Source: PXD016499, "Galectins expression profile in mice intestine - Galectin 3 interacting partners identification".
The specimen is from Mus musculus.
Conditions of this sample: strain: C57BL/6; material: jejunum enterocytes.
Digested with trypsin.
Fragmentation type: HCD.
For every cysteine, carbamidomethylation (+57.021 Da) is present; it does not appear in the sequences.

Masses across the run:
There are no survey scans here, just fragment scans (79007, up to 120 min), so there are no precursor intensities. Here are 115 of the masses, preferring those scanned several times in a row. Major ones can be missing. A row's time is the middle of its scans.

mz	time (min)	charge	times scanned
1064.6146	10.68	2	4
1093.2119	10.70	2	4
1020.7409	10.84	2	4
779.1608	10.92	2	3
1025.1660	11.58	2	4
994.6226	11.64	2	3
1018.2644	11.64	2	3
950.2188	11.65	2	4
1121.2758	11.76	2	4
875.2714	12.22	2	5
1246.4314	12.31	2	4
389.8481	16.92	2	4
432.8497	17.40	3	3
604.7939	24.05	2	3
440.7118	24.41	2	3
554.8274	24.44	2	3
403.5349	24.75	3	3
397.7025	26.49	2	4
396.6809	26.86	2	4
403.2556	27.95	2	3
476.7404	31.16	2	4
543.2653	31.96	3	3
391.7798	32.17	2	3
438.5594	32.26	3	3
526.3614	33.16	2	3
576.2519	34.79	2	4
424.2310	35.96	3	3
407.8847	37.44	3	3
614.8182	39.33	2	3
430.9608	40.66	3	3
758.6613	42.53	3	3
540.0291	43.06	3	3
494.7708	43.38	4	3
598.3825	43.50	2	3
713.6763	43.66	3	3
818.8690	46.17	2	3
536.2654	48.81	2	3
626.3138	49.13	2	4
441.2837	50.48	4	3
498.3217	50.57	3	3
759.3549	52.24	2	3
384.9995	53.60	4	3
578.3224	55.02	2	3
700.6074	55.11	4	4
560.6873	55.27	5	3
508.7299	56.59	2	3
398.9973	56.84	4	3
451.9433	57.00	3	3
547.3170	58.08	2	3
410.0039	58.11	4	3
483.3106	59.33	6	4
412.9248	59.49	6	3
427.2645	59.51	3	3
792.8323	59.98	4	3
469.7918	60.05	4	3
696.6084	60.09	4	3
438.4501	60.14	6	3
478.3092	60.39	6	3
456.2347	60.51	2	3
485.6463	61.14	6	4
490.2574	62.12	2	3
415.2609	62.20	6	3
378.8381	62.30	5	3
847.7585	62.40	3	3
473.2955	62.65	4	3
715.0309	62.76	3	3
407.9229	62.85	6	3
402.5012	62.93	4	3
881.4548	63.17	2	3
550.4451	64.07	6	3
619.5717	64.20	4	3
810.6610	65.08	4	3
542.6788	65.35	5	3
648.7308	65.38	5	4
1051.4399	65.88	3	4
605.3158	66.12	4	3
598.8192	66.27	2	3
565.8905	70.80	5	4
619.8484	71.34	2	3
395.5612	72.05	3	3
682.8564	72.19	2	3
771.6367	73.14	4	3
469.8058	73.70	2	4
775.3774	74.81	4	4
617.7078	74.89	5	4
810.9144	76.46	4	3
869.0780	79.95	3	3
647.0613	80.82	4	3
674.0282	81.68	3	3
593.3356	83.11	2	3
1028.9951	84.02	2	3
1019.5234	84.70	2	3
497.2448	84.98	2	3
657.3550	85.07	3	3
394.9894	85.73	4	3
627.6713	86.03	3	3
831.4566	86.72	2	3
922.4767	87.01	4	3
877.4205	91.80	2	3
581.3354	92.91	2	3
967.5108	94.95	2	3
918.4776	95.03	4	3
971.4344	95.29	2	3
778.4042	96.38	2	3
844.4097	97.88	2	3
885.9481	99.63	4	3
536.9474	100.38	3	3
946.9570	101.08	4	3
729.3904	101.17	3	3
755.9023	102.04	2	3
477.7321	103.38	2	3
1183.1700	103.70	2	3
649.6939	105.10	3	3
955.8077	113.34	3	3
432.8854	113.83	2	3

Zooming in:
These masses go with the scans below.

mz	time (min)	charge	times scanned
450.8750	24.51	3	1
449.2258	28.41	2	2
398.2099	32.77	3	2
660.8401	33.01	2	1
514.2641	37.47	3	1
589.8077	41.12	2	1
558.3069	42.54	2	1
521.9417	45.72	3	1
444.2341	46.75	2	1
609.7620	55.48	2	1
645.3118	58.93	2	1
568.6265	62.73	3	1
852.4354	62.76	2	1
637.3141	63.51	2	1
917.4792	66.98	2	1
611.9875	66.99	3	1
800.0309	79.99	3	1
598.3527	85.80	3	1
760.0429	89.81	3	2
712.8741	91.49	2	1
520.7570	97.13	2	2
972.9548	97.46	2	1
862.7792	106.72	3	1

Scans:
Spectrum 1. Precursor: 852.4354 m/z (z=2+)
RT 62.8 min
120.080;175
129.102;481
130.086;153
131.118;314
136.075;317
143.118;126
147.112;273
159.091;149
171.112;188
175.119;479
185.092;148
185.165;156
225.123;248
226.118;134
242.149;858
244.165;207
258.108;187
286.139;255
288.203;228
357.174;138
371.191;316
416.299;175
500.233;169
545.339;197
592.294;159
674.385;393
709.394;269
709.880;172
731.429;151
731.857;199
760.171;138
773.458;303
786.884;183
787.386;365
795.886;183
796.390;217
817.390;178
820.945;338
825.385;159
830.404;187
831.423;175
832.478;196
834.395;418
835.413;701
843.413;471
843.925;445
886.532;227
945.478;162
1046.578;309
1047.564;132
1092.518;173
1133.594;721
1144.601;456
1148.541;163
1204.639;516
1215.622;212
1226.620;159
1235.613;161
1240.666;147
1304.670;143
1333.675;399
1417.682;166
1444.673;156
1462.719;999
Best candidate: IQEEASCLVEELRK - 99%
Fragment matches:
y(12) 1462.719
b(2) 242.149
y(9) 1133.594
y(10) 1204.639
y(1)-H2O 129.102
prec-NH3(2+) 843.925
y(11) 1333.675
y(5) 674.385
y(13)-NH3(2+) 787.386
b(3) 371.191
y(8) 1046.578
y(6) 773.458
y(1) 147.112
b(2)-NH3 225.123
y(7) 886.532
y(13)(2+) M+1 796.390
y(12)(2+) 731.857
y(4) 545.339
internal-QE 258.108
y(13)-H2O(2+) 786.884
y(13)(2+) 795.886
y(3) 416.299
b(4) 500.233
y(1)-NH3 130.086

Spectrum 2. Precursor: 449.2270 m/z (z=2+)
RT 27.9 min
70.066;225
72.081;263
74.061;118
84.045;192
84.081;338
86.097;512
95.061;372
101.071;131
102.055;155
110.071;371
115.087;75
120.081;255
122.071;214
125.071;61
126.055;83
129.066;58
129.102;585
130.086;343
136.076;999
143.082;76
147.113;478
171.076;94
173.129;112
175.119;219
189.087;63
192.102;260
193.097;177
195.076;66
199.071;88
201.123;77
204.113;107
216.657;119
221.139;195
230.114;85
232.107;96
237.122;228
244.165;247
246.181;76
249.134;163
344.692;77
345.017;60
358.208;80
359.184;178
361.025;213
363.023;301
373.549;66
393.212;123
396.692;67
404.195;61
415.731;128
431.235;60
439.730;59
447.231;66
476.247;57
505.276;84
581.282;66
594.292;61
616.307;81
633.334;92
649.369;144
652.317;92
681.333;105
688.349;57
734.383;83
Best candidate: YTQFNPK - 99%
Fragment matches:
immonium Y 136.076
y(1)-H2O 129.102
y(1) 147.113
y(1)-NH3 130.086
immonium K-NH3 84.081
immonium F 120.081
y(2) 244.165
a(2) 237.122
immonium P 70.066
immonium Q-NH3 84.045
y(6)-NH3(2+) 359.184
immonium Q 101.071
immonium T 74.061
y(5) 633.334
y(4) 505.276
y(6) 734.383
y(5)-NH3 616.307
y(3) 358.208

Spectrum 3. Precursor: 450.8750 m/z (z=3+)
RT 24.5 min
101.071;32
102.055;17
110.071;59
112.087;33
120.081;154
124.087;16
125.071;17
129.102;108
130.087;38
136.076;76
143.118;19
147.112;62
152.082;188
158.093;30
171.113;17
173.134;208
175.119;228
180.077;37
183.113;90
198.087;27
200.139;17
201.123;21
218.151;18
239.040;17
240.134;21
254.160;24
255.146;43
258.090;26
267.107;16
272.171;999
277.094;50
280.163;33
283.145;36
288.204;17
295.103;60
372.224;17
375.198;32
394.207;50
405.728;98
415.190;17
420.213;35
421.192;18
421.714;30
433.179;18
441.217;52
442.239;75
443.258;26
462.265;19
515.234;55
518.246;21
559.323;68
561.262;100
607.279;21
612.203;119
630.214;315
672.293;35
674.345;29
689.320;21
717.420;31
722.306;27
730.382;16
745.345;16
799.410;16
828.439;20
Best candidate: KEPCFQGEAER - 99%
Fragment matches:
y(1) 175.119
immonium F 120.081
y(5) 561.262
y(6)-NH3 672.293
immonium R-NH3 112.087
immonium Q 101.071
y(3) 375.198
y(1)-NH3 158.093
b(2)-H2O 240.134
y(6) 689.320
b(7)-H2O(2+) 415.190
immonium E 102.055

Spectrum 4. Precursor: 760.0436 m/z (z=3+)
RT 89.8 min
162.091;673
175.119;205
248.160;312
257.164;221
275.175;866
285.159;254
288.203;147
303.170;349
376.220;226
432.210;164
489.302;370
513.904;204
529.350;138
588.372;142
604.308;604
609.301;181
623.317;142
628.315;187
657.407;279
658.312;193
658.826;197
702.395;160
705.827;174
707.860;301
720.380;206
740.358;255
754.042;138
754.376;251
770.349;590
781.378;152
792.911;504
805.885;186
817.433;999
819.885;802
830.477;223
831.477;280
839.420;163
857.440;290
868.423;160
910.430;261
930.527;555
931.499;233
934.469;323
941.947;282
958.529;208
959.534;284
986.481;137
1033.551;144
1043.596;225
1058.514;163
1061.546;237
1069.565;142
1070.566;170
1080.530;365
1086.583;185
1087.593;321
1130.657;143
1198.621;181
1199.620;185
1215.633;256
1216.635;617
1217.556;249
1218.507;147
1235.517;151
Best candidate: ENFSHPYCLSLLCQQILR - 90%
Fragment matches:
y(6) 817.433
y(7) 930.527
y(5) 657.407
prec-NH3(3+) 754.376
y(8) 1043.596
y(1) 175.119
b(10) 1235.517
y(2) 288.203
b(10)-NH3 1218.507
y(9) 1130.657
prec-H2O(3+) 754.042
y(4) 529.350

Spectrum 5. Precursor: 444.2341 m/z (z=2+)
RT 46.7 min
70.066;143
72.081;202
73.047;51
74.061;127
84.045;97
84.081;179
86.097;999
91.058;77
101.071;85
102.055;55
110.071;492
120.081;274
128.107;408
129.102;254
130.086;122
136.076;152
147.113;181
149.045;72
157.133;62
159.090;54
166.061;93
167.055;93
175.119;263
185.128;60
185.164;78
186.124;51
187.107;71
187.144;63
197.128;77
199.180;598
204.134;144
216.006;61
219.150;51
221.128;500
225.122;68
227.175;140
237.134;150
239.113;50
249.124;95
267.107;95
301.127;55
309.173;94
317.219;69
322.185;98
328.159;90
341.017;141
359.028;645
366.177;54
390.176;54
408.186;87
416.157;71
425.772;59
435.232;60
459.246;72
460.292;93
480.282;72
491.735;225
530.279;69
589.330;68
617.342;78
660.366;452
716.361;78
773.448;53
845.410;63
Best candidate: (ac)-IDHYLGK - 70%
Fragment matches:
immonium L/I 86.097
immonium H 110.071
a(1) 128.107
y(1)-H2O 129.102
y(1) 147.113
immonium K-NH3 84.081
immonium Y 136.076
y(2) 204.134
y(1)-NH3 130.086
y(5)(2+) 309.173
b(3) 408.186
y(5) 617.342
y(4) 480.282
y(2)-NH3 187.107
internal-DHY 416.157
y(3) 317.219
prec-H2O(2+) 435.232
b(3)-H2O 390.176
y(2)-H2O 186.124

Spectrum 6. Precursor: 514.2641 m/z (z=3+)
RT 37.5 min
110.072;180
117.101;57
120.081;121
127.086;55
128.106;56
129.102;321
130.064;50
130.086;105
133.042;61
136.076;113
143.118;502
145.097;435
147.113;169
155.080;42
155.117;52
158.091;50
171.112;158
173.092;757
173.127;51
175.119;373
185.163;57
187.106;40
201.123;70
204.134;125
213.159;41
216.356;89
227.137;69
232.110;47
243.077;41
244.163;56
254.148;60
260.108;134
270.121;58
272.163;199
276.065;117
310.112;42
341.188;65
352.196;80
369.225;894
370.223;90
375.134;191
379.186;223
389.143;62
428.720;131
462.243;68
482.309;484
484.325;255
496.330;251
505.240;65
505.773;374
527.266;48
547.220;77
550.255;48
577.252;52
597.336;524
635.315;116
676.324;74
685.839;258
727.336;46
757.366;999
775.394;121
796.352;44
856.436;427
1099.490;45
Best candidate: GITGIEDKEAWHGK - 99%
Fragment matches:
a(2) 143.118
y(1)-H2O 129.102
y(12)(2+) 685.839
b(3) 272.163
immonium H 110.072
y(1) 147.113
b(2) 171.112
y(2) 204.134
y(11)(2+) 635.315
y(1)-NH3 130.086
y(3) 341.188
b(3)-H2O 254.148
a(3) 244.163
y(4) 527.266
y(9)(2+) 550.255
y(2)-NH3 187.106

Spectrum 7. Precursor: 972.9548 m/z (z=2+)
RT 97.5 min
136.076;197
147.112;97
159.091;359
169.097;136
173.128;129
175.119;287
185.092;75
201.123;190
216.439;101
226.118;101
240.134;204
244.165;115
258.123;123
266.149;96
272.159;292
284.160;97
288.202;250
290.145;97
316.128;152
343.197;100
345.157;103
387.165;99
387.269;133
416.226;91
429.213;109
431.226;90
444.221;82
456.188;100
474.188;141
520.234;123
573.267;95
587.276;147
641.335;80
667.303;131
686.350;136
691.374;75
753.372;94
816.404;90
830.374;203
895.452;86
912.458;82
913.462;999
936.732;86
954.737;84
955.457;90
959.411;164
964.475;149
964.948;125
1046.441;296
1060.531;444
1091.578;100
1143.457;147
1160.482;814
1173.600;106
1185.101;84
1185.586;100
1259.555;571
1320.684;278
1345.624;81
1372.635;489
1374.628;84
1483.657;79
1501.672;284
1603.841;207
Best candidate: VSAWELVNSEYFTEDR - 99%
Fragment matches:
y(9) 1160.482
y(10) 1259.555
y(11) 1372.635
immonium W 159.091
y(8) 1046.441
y(1) 175.119
y(12) 1501.672
b(3)-H2O 240.134
y(6) 830.374
immonium Y 136.076
y(7) 959.411
internal-WE 316.128
y(9)-NH3 1143.457
b(2)-H2O 169.097
b(6) 686.350
y(5) 667.303
internal-AW 258.123
y(4) 520.234
internal-WEL 429.213
internal-SAW 345.157
internal-AWE 387.165
y(2) 290.145
b(5) 573.267
a(4) 416.226
b(4) 444.221
y(12)-H2O 1483.657

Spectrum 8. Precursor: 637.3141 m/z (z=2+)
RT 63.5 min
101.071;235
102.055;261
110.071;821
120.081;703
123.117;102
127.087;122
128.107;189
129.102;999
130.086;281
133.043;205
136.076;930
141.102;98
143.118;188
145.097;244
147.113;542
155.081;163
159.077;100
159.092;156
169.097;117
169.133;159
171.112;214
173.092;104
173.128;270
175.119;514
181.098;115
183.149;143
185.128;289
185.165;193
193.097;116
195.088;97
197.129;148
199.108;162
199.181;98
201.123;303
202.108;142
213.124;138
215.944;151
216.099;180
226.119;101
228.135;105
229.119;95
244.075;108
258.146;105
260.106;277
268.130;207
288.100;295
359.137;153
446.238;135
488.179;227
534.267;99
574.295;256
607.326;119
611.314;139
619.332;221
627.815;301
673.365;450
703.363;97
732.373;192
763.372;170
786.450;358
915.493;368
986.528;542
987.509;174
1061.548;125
Best candidate: (+26)-TCAELVQEAAR - 85%
Fragment matches:
y(9) 986.528
y(1) 175.119
y(6) 673.365
y(8) 915.493
y(7) 786.450
b(2) 288.100
a(2) 260.106
immonium E 102.055
y(5) 574.295
immonium Q 101.071
b(4) 488.179
immonium C(cam) 133.043
b(3) 359.137
y(4) 446.238

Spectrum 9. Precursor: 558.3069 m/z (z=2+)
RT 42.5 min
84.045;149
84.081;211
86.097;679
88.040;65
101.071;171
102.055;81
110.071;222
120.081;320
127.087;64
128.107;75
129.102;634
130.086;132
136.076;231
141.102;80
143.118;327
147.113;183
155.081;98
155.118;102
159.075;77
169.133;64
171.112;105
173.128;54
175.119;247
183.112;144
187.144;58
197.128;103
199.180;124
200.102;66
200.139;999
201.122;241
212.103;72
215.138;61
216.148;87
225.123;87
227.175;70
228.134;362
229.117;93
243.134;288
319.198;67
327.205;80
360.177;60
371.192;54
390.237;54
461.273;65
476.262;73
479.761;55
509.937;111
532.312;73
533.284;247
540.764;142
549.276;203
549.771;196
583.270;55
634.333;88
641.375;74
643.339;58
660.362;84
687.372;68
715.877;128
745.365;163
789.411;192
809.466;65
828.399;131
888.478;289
Best candidate: NIVEQAAATAK - 99%
Fragment matches:
a(2) 200.139
immonium L/I 86.097
y(1)-H2O 129.102
b(2) 228.134
y(9) 888.478
y(2)-NH3 201.122
immonium K-NH3 84.081
y(8) 789.411
y(1) 147.113
immonium Q 101.071
immonium E-H2O 84.045
y(1)-NH3 130.086
y(7) 660.362
immonium E 102.055
b(3) 327.205
y(6) 532.312
y(3) 319.198
y(5) 461.273
y(7)-NH3 643.339
y(4) 390.237

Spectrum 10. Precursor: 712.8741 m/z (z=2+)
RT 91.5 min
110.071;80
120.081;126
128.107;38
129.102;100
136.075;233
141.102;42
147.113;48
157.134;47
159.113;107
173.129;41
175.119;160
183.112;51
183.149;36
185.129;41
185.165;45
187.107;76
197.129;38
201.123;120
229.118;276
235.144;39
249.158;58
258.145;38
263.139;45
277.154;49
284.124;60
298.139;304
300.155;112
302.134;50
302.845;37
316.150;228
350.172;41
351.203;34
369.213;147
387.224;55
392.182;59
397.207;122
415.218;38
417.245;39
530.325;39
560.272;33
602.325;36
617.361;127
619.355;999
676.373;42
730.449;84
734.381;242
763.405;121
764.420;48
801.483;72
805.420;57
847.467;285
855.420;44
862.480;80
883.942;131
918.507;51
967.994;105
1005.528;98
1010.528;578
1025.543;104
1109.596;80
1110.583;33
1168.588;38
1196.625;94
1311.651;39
Best candidate: LDSVYLDPLAYR - 99%
Fragment matches:
y(5) 619.355
y(8) 1010.528
b(3)-H2O 298.139
y(7) 847.467
b(2) 229.118
y(6) 734.381
immonium Y 136.075
b(3) 316.150
y(1) 175.119
b(4)-H2O 397.207
a(2) 201.123
internal-SV-CO 159.113
y(10) 1196.625
y(9) 1109.596
internal-SV 187.107
internal-DSV-H2O 284.124
internal-YLD 392.182
internal-YL-CO 249.158
a(4) 387.224
internal-DSV 302.134
internal-YL 277.154
internal-LA-CO 157.134
internal-VY 263.139
internal-LA 185.129
internal-SVY 350.172
internal-VY-CO 235.144
y(11) 1311.651
b(4) 415.218
y(5)-NH3 602.325
b(5)-H2O 560.272
Probable co-eluting peptide: GVTYSLESFLGPR, 2+, precursor 713.37. Ions: b(3) 258.145, y(6) 676.373, y(7) 805.420, y(8) 918.507, y(9) 1005.528

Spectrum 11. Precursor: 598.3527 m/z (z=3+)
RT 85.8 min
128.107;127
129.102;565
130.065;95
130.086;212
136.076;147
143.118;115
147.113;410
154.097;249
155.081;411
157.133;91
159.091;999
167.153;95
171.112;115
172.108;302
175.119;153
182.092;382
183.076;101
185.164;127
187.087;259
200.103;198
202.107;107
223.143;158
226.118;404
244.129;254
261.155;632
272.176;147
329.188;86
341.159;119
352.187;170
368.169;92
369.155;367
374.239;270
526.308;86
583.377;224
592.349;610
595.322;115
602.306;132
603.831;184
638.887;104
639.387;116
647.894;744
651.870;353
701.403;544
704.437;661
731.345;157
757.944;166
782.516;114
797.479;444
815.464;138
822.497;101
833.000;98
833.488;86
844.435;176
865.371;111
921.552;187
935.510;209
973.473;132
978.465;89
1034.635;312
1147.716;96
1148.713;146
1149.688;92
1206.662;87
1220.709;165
Best candidate: QAWLENIRPVLVINK - 99%
Fragment matches:
immonium W 159.091
y(11)(2+) 647.894
y(12)(2+) 704.437
y(2) 261.155
prec-H2O(3+) 592.349
y(1)-H2O 129.102
b(12)-H2O(2+) 701.403
y(13)(2+) 797.479
y(1) 147.113
b(2)-H2O 182.092
b(3)-NH3 369.155
b(11)-H2O(2+) 651.870
a(2) 172.108
y(3) 374.239
y(2)-NH3 244.129
y(10)(2+) 583.377
y(1)-NH3 130.086
b(2) 200.103
b(13)-H2O(2+) 757.944
y(10)-NH3 1148.713
b(14)-NH3(2+) 815.464
y(11)-NH3(2+) 639.387
b(10)-H2O(2+) 595.322
y(7) 782.516
y(11)-H2O(2+) 638.887
b(2)-NH3 183.076
y(14)(2+) 833.000
b(3)-H2O 368.169

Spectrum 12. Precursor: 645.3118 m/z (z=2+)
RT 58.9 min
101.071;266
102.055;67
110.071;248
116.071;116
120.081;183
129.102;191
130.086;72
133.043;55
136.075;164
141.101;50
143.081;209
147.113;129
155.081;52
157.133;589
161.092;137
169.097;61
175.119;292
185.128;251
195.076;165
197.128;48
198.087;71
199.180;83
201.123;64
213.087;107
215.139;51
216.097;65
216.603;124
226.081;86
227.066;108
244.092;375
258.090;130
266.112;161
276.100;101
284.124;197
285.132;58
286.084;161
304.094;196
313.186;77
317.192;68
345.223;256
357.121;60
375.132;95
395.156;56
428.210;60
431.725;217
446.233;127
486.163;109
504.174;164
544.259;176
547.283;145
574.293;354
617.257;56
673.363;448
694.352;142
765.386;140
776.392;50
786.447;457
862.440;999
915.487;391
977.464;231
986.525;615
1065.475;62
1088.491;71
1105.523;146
Relative to scan 8, this peptide measures about 16.00 Da heavier. Recurring here: that scan's y(1), y(4), y(5), y(6), y(7), y(8) and y(9). Shifted by that mass: scan 8's b(2) to 304.094, b(3) to 375.132, b(4) to 504.174.
Best candidate: (ac)-TCAELVQEAAR - 85%
Fragment matches:
y(9) 986.525
y(7) 786.447
y(6) 673.363
y(8) 915.487
y(5) 574.293
y(1) 175.119
immonium Q 101.071
b(2) 304.094
b(4) 504.174
b(2)-H2O 286.084
y(4) 446.233
a(1) 116.071
b(4)-H2O 486.163
a(2) 276.100
b(3) 375.132
y(3) 317.192
immonium E 102.055
b(3)-H2O 357.121
internal-VQEA 428.210
b(5) 617.257
immonium C(cam) 133.043

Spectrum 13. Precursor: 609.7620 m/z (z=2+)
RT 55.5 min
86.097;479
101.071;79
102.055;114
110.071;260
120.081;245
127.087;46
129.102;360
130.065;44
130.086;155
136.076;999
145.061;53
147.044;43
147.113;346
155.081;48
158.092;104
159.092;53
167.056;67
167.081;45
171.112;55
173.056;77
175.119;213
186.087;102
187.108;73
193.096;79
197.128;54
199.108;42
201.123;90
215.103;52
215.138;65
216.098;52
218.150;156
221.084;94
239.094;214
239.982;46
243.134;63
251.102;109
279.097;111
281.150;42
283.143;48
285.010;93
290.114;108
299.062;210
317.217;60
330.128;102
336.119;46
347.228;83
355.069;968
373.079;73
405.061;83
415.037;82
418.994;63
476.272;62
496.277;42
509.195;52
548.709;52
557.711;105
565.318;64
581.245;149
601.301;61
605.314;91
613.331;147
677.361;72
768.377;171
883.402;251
Best candidate: N(deam)GYDYEESIK - 98%
Fragment matches:
immonium Y 136.076
immonium L/I 86.097
y(1)-H2O 129.102
y(1) 147.113
y(7) 883.402
y(6) 768.377
y(1)-NH3 130.086
immonium E 102.055
y(5) 605.314
y(3) 347.228
b(2) 173.056
y(4) 476.272
a(2) 145.061
b(3) 336.119

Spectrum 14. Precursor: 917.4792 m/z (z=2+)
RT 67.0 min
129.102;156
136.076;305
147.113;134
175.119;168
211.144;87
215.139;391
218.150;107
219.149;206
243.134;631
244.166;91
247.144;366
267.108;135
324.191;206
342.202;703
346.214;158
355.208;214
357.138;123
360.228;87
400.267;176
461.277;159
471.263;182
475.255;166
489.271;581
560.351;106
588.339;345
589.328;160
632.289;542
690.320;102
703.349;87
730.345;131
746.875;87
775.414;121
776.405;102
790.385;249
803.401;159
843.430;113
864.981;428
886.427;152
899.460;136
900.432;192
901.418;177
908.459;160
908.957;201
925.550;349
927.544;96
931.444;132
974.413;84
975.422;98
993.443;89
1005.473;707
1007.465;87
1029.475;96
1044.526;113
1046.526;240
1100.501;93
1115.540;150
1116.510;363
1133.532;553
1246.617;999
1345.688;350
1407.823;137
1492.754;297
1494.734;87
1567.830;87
Best candidate: EIVFVIQSQSNSFHAK - 99%
Fragment matches:
y(11) 1246.617
y(9) 1005.473
b(3) 342.202
b(2) 243.134
b(4) 489.271
y(10) 1133.532
a(2) 215.139
internal-VF 247.144
y(10)-NH3 1116.510
y(12) 1345.688
b(5) 588.339
y(13) 1492.754
y(7) 790.385
y(3) 355.208
b(3)-H2O 324.191
internal-VF-CO 219.149
prec-NH3(2+) 908.957
y(8)-H2O 900.432
b(4)-H2O 471.263
y(8)-NH3 901.418
a(4) 461.277
internal-VFV 346.214
y(1)-H2O 129.102
y(1) 147.113
y(2) 218.150
y(13)(2+) 746.875
y(6) 703.349
internal-IVF 360.228

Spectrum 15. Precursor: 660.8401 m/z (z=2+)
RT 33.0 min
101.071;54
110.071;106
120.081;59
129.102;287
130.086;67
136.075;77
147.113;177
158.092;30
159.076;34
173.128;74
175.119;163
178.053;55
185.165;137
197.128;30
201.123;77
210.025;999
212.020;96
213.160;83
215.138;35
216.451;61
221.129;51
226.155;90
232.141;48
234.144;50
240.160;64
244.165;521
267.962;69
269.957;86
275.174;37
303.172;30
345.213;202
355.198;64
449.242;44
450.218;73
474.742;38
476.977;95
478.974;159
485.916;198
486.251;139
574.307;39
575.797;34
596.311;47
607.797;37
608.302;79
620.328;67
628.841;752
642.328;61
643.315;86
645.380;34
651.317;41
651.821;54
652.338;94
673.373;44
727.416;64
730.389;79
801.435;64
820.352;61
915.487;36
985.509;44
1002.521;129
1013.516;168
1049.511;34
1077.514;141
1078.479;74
Best candidate: RGVFNVQM(ox)EPK - 99%
Fragment matches:
prec-CH4SO(2+) 628.841
y(2) 244.165
y(1)-H2O 129.102
y(1) 147.113
b(9)-CH4SO 1013.516
b(9) 1077.514
y(2)-H2O 226.155
y(1)-NH3 130.086
y(3)-H2O 355.198
b(7) 801.435
immonium F 120.081
immonium Q 101.071
b(6) 673.373
b(5) 574.307
b(8)(2+) 474.742
a(9) 1049.511
a(6) 645.380

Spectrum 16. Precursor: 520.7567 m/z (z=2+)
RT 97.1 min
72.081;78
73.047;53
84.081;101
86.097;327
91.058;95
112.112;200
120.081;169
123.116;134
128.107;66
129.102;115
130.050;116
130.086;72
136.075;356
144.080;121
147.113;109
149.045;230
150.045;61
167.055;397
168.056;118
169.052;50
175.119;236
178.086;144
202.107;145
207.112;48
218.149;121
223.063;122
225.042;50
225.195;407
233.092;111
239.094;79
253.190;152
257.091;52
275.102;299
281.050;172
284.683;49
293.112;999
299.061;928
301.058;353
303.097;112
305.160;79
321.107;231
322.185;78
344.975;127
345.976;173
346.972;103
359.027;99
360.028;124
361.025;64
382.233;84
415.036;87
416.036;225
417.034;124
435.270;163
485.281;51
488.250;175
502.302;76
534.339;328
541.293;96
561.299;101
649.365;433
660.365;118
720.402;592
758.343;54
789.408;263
Best candidate: (ac)-DYADVLFR - 65%
Fragment matches:
a(2) 293.112
y(6) 720.402
y(5) 649.365
immonium Y 136.075
y(4) 534.339
immonium L/I 86.097
y(1) 175.119
b(2) 321.107
immonium F 120.081
y(3) 435.270
a(1) 130.050
b(2)-H2O 303.097
y(2)-NH3 305.160
y(2) 322.185
immonium V 72.081

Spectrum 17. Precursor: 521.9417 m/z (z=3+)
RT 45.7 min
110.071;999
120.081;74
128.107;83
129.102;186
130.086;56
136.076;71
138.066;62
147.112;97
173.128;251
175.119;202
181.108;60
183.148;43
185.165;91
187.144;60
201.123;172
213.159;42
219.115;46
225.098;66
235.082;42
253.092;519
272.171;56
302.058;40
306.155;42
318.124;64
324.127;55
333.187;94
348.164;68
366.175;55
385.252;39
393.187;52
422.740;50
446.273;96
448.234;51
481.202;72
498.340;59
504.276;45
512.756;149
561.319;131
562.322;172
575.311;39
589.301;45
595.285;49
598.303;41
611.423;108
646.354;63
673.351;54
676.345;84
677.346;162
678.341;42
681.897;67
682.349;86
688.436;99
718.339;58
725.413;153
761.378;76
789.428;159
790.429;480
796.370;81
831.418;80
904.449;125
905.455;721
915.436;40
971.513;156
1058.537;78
Best candidate: VTPAHSPIDAEIGTR - 99%
Fragment matches:
immonium H 110.071
a(2) 173.128
y(1) 175.119
b(2) 201.123
y(9) 971.513
y(4) 446.273
y(3) 333.187
y(13)(2+) 682.349
y(10) 1058.537
y(7) 761.378
y(6) 646.354
y(13)-H2O(2+) 673.351
internal-PAHS 393.187
y(11)-H2O(2+) 589.301
internal-PAH 306.155
y(11)(2+) 598.303
y(5) 575.311
Probable co-eluting peptide: HDLDLICR, 2+, precursor 521.26. Ions: b(2) 253.092, b(3) 366.175, y(3) 448.234, b(4) 481.202, y(4) 561.319, y(5) 676.345, y(6) 789.428, y(7) 904.449

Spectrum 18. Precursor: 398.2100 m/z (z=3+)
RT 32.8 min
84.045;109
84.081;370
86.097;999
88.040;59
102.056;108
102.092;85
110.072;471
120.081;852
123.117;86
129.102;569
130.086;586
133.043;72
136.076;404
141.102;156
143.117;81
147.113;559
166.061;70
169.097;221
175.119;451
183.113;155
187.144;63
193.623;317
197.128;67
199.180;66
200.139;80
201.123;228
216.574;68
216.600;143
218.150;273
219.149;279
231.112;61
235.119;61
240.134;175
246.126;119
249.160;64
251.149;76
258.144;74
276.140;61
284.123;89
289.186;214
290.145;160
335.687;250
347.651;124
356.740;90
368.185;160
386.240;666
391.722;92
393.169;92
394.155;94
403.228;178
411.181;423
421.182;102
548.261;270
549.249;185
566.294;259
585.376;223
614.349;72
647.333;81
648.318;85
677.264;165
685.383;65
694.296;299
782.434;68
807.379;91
Best candidate: CIHPADIPAAK - 99%
Fragment matches:
immonium L/I 86.097
y(4) 386.240
y(1)-NH3 130.086
y(1)-H2O 129.102
y(1) 147.113
immonium H 110.072
b(3) 411.181
immonium K-NH3 84.081
y(4)(2+) 193.623
b(6) 694.296
y(2) 218.150
y(2)-NH3 201.123
internal-PA 169.097
y(3) 289.186
internal-PAA 240.134
internal-PA-CO 141.102
b(6)(2+) 347.651
a(2) 246.126
internal-HPAD 421.182
y(8)(2+) 391.722
b(3)-H2O 393.169
b(7) 807.379
internal-PAD 284.123
y(2)-H2O 200.139
internal-IH 251.149
a(1) 133.043
y(6) 614.349
y(8) 782.434
y(7) 685.383
internal-HP 235.119
immonium D 88.040

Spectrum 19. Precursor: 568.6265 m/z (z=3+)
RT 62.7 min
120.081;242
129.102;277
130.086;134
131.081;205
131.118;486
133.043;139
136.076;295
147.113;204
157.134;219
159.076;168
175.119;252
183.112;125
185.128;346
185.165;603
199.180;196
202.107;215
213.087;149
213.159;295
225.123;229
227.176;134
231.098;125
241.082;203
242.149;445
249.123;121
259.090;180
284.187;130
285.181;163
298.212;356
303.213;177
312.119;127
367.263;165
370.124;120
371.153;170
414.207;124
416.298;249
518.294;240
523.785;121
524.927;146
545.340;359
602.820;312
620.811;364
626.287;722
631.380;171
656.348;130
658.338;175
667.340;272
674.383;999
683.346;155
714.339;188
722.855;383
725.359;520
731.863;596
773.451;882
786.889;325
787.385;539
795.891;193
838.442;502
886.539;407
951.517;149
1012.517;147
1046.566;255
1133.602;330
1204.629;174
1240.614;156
Same neutral mass as scan 1, in a different charge state and at about the same time. The peaks in common include that scan's y(5), y(6), y(7), y(8), y(9), y(10), y(12)(2+) and y(13)(2+).
Best candidate: IQEEASCLVEELRK - 99%
Fragment matches:
y(5) 674.383
y(6) 773.451
internal-LV-CO 185.165
y(12)(2+) 731.863
y(13)-NH3(2+) 787.385
b(2) 242.149
y(7) 886.539
y(12)-H2O(2+) 722.855
y(4) 545.340
y(9) 1133.602
y(13)-H2O(2+) 786.889
y(10)(2+) 602.820
internal-LV 213.159
y(1)-H2O 129.102
y(11)(2+) 667.340
y(8) 1046.566
y(3) 416.298
b(2)-NH3 225.123
internal-AS-CO 131.081
y(1) 147.113
internal-EE-H2O 241.082
y(13)(2+) 795.891
internal-EE 259.090
y(2) 303.213
y(11)-H2O(2+) 658.338
y(10) 1204.629
internal-AS 159.076
immonium C(cam) 133.043
y(1)-NH3 130.086
internal-EE-CO 231.098
y(8)(2+) 523.785

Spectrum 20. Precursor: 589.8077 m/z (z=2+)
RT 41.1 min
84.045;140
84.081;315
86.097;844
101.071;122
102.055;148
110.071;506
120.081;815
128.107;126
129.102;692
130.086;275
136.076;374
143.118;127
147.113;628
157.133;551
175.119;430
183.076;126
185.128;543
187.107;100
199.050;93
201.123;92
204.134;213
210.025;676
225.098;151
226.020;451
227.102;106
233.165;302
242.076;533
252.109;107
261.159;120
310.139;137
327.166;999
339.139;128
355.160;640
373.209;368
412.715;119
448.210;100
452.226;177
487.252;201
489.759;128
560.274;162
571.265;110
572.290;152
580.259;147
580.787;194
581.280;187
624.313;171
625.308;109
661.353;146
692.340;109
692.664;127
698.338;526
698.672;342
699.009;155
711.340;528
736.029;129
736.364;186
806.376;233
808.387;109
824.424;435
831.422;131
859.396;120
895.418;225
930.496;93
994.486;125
Best candidate: AIVSM(ox)GDTLAGK - 99%
Fragment matches:
immonium L/I 86.097
y(1)-H2O 129.102
y(1) 147.113
a(2) 157.133
b(2) 185.128
immonium K-NH3 84.081
y(1)-NH3 130.086
y(9) 895.418
y(2) 204.134
y(7) 661.353
y(9)-CH4SO 831.422
y(10) 994.486
y(8) 808.387
y(2)-NH3 187.107
y(9)(2+) 448.210

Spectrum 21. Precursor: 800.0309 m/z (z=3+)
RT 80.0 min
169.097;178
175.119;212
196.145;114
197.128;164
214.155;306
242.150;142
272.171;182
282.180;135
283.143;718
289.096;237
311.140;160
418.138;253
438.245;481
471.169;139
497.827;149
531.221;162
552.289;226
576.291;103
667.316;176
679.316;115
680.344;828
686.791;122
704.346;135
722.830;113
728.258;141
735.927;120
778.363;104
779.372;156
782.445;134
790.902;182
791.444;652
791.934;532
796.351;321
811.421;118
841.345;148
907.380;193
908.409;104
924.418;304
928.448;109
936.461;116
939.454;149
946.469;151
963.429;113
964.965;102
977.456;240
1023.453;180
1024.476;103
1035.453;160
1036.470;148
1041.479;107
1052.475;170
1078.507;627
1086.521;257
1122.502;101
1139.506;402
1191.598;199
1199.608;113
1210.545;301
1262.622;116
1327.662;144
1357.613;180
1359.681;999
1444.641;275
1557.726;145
Best candidate: YFCQEILSFASQQEDNPGHK - 99%
Fragment matches:
a(2) 283.143
y(4) 438.245
y(10) 1139.506
y(7) 796.351
y(8) 924.418
y(11) 1210.545
y(13) 1444.641
internal-CQE 418.138
y(5) 552.289
y(8)-NH3 907.380
y(12) 1357.613
b(8)-H2O 1023.453
y(6) 667.316
y(9) 1052.475
internal-CQEI 531.221
y(9)-NH3 1035.453
b(2) 311.140
y(14)(2+) 779.372
b(6) 841.345
y(14) 1557.726
b(3) 471.169
y(12)(2+) 679.316
y(13)(2+) 722.830
b(8) 1041.479

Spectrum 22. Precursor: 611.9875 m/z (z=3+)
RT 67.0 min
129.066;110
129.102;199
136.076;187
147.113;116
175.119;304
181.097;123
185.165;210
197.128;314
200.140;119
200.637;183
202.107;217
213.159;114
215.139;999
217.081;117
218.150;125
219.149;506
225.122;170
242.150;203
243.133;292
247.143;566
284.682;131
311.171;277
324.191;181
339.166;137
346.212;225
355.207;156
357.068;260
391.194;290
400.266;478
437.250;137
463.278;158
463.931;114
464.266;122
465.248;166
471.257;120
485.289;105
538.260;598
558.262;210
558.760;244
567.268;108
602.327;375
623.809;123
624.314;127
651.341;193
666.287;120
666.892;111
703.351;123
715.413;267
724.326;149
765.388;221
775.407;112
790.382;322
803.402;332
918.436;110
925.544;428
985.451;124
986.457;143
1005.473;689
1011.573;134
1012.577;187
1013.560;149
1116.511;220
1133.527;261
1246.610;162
The same neutral mass as scan 14, in a different charge state and at about the same time. Shared peaks include scan 14's y(1), y(2), y(3), y(6), y(7), y(9), y(10) and y(11).
Best candidate: EIVFVIQSQSNSFHAK - 99%
Fragment matches:
a(2) 215.139
y(9) 1005.473
y(7) 790.382
b(2) 243.133
y(10) 1133.527
y(10)-NH3(2+) 558.760
internal-VFV 346.212
y(10)-NH3 1116.511
y(10)-H2O(2+) 558.262
y(1)-H2O 129.102
b(3)-H2O 324.191
b(2)-H2O 225.122
y(11) 1246.610
y(3) 355.207
y(11)(2+) M+1 624.314
y(2) 218.150
y(11)(2+) 623.809
y(6) 703.351
b(4)-H2O 471.257
y(2)-H2O 200.140
y(1) 147.113
y(8) 918.436
y(10)(2+) 567.268

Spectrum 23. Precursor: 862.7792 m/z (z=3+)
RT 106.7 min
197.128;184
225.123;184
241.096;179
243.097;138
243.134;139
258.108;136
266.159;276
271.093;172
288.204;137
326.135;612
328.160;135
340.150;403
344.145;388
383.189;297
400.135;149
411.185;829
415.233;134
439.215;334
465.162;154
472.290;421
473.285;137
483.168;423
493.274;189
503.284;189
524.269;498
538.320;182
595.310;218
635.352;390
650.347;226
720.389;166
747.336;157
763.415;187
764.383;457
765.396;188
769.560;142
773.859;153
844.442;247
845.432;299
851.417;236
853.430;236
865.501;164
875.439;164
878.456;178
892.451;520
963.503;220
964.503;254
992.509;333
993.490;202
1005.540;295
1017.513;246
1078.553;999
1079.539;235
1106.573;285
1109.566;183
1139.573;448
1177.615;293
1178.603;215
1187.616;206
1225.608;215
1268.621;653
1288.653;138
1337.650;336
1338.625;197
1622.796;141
Best candidate: (pyro)-QLDALAQQIATLCATLQEYPSIR - 99%
Fragment matches:
b(4) 411.185
y(7) 892.451
b(5) 524.269
y(6) 764.383
y(4) 472.290
b(3) 340.150
y(5) 635.352
y(11) 1337.650
a(4) 383.189
y(8) 1005.540
y(10) 1177.615
y(9) 1106.573
b(9) 964.503
b(8) 851.417
b(6) 595.310
a(2) 197.128
b(2) 225.123
y(7)-NH3 875.439
y(14) 1622.796
y(2) 288.204
internal-AQQ 328.160

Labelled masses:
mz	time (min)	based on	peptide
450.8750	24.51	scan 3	KEPCFQGEAER
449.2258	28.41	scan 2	YTQFNPK
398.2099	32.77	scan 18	CIHPADIPAAK
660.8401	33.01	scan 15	RGVFNVQM(ox)EPK
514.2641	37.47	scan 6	GITGIEDKEAWHGK
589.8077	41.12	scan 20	AIVSM(ox)GDTLAGK
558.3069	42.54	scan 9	NIVEQAAATAK
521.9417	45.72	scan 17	VTPAHSPIDAEIGTR
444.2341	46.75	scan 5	(ac)-IDHYLGK (uncertain)
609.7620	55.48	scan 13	N(deam)GYDYEESIK
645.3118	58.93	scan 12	(ac)-TCAELVQEAAR
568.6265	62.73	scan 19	IQEEASCLVEELRK
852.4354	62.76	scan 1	IQEEASCLVEELRK
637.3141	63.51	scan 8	(+26)-TCAELVQEAAR
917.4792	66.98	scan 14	EIVFVIQSQSNSFHAK
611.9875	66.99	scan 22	EIVFVIQSQSNSFHAK
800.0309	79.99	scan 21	YFCQEILSFASQQEDNPGHK
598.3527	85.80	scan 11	QAWLENIRPVLVINK
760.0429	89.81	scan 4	ENFSHPYCLSLLCQQILR
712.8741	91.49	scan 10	LDSVYLDPLAYR
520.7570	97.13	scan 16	(ac)-DYADVLFR (uncertain)
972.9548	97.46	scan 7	VSAWELVNSEYFTEDR
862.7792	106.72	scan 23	(pyro)-QLDALAQQIATLCATLQEYPSIR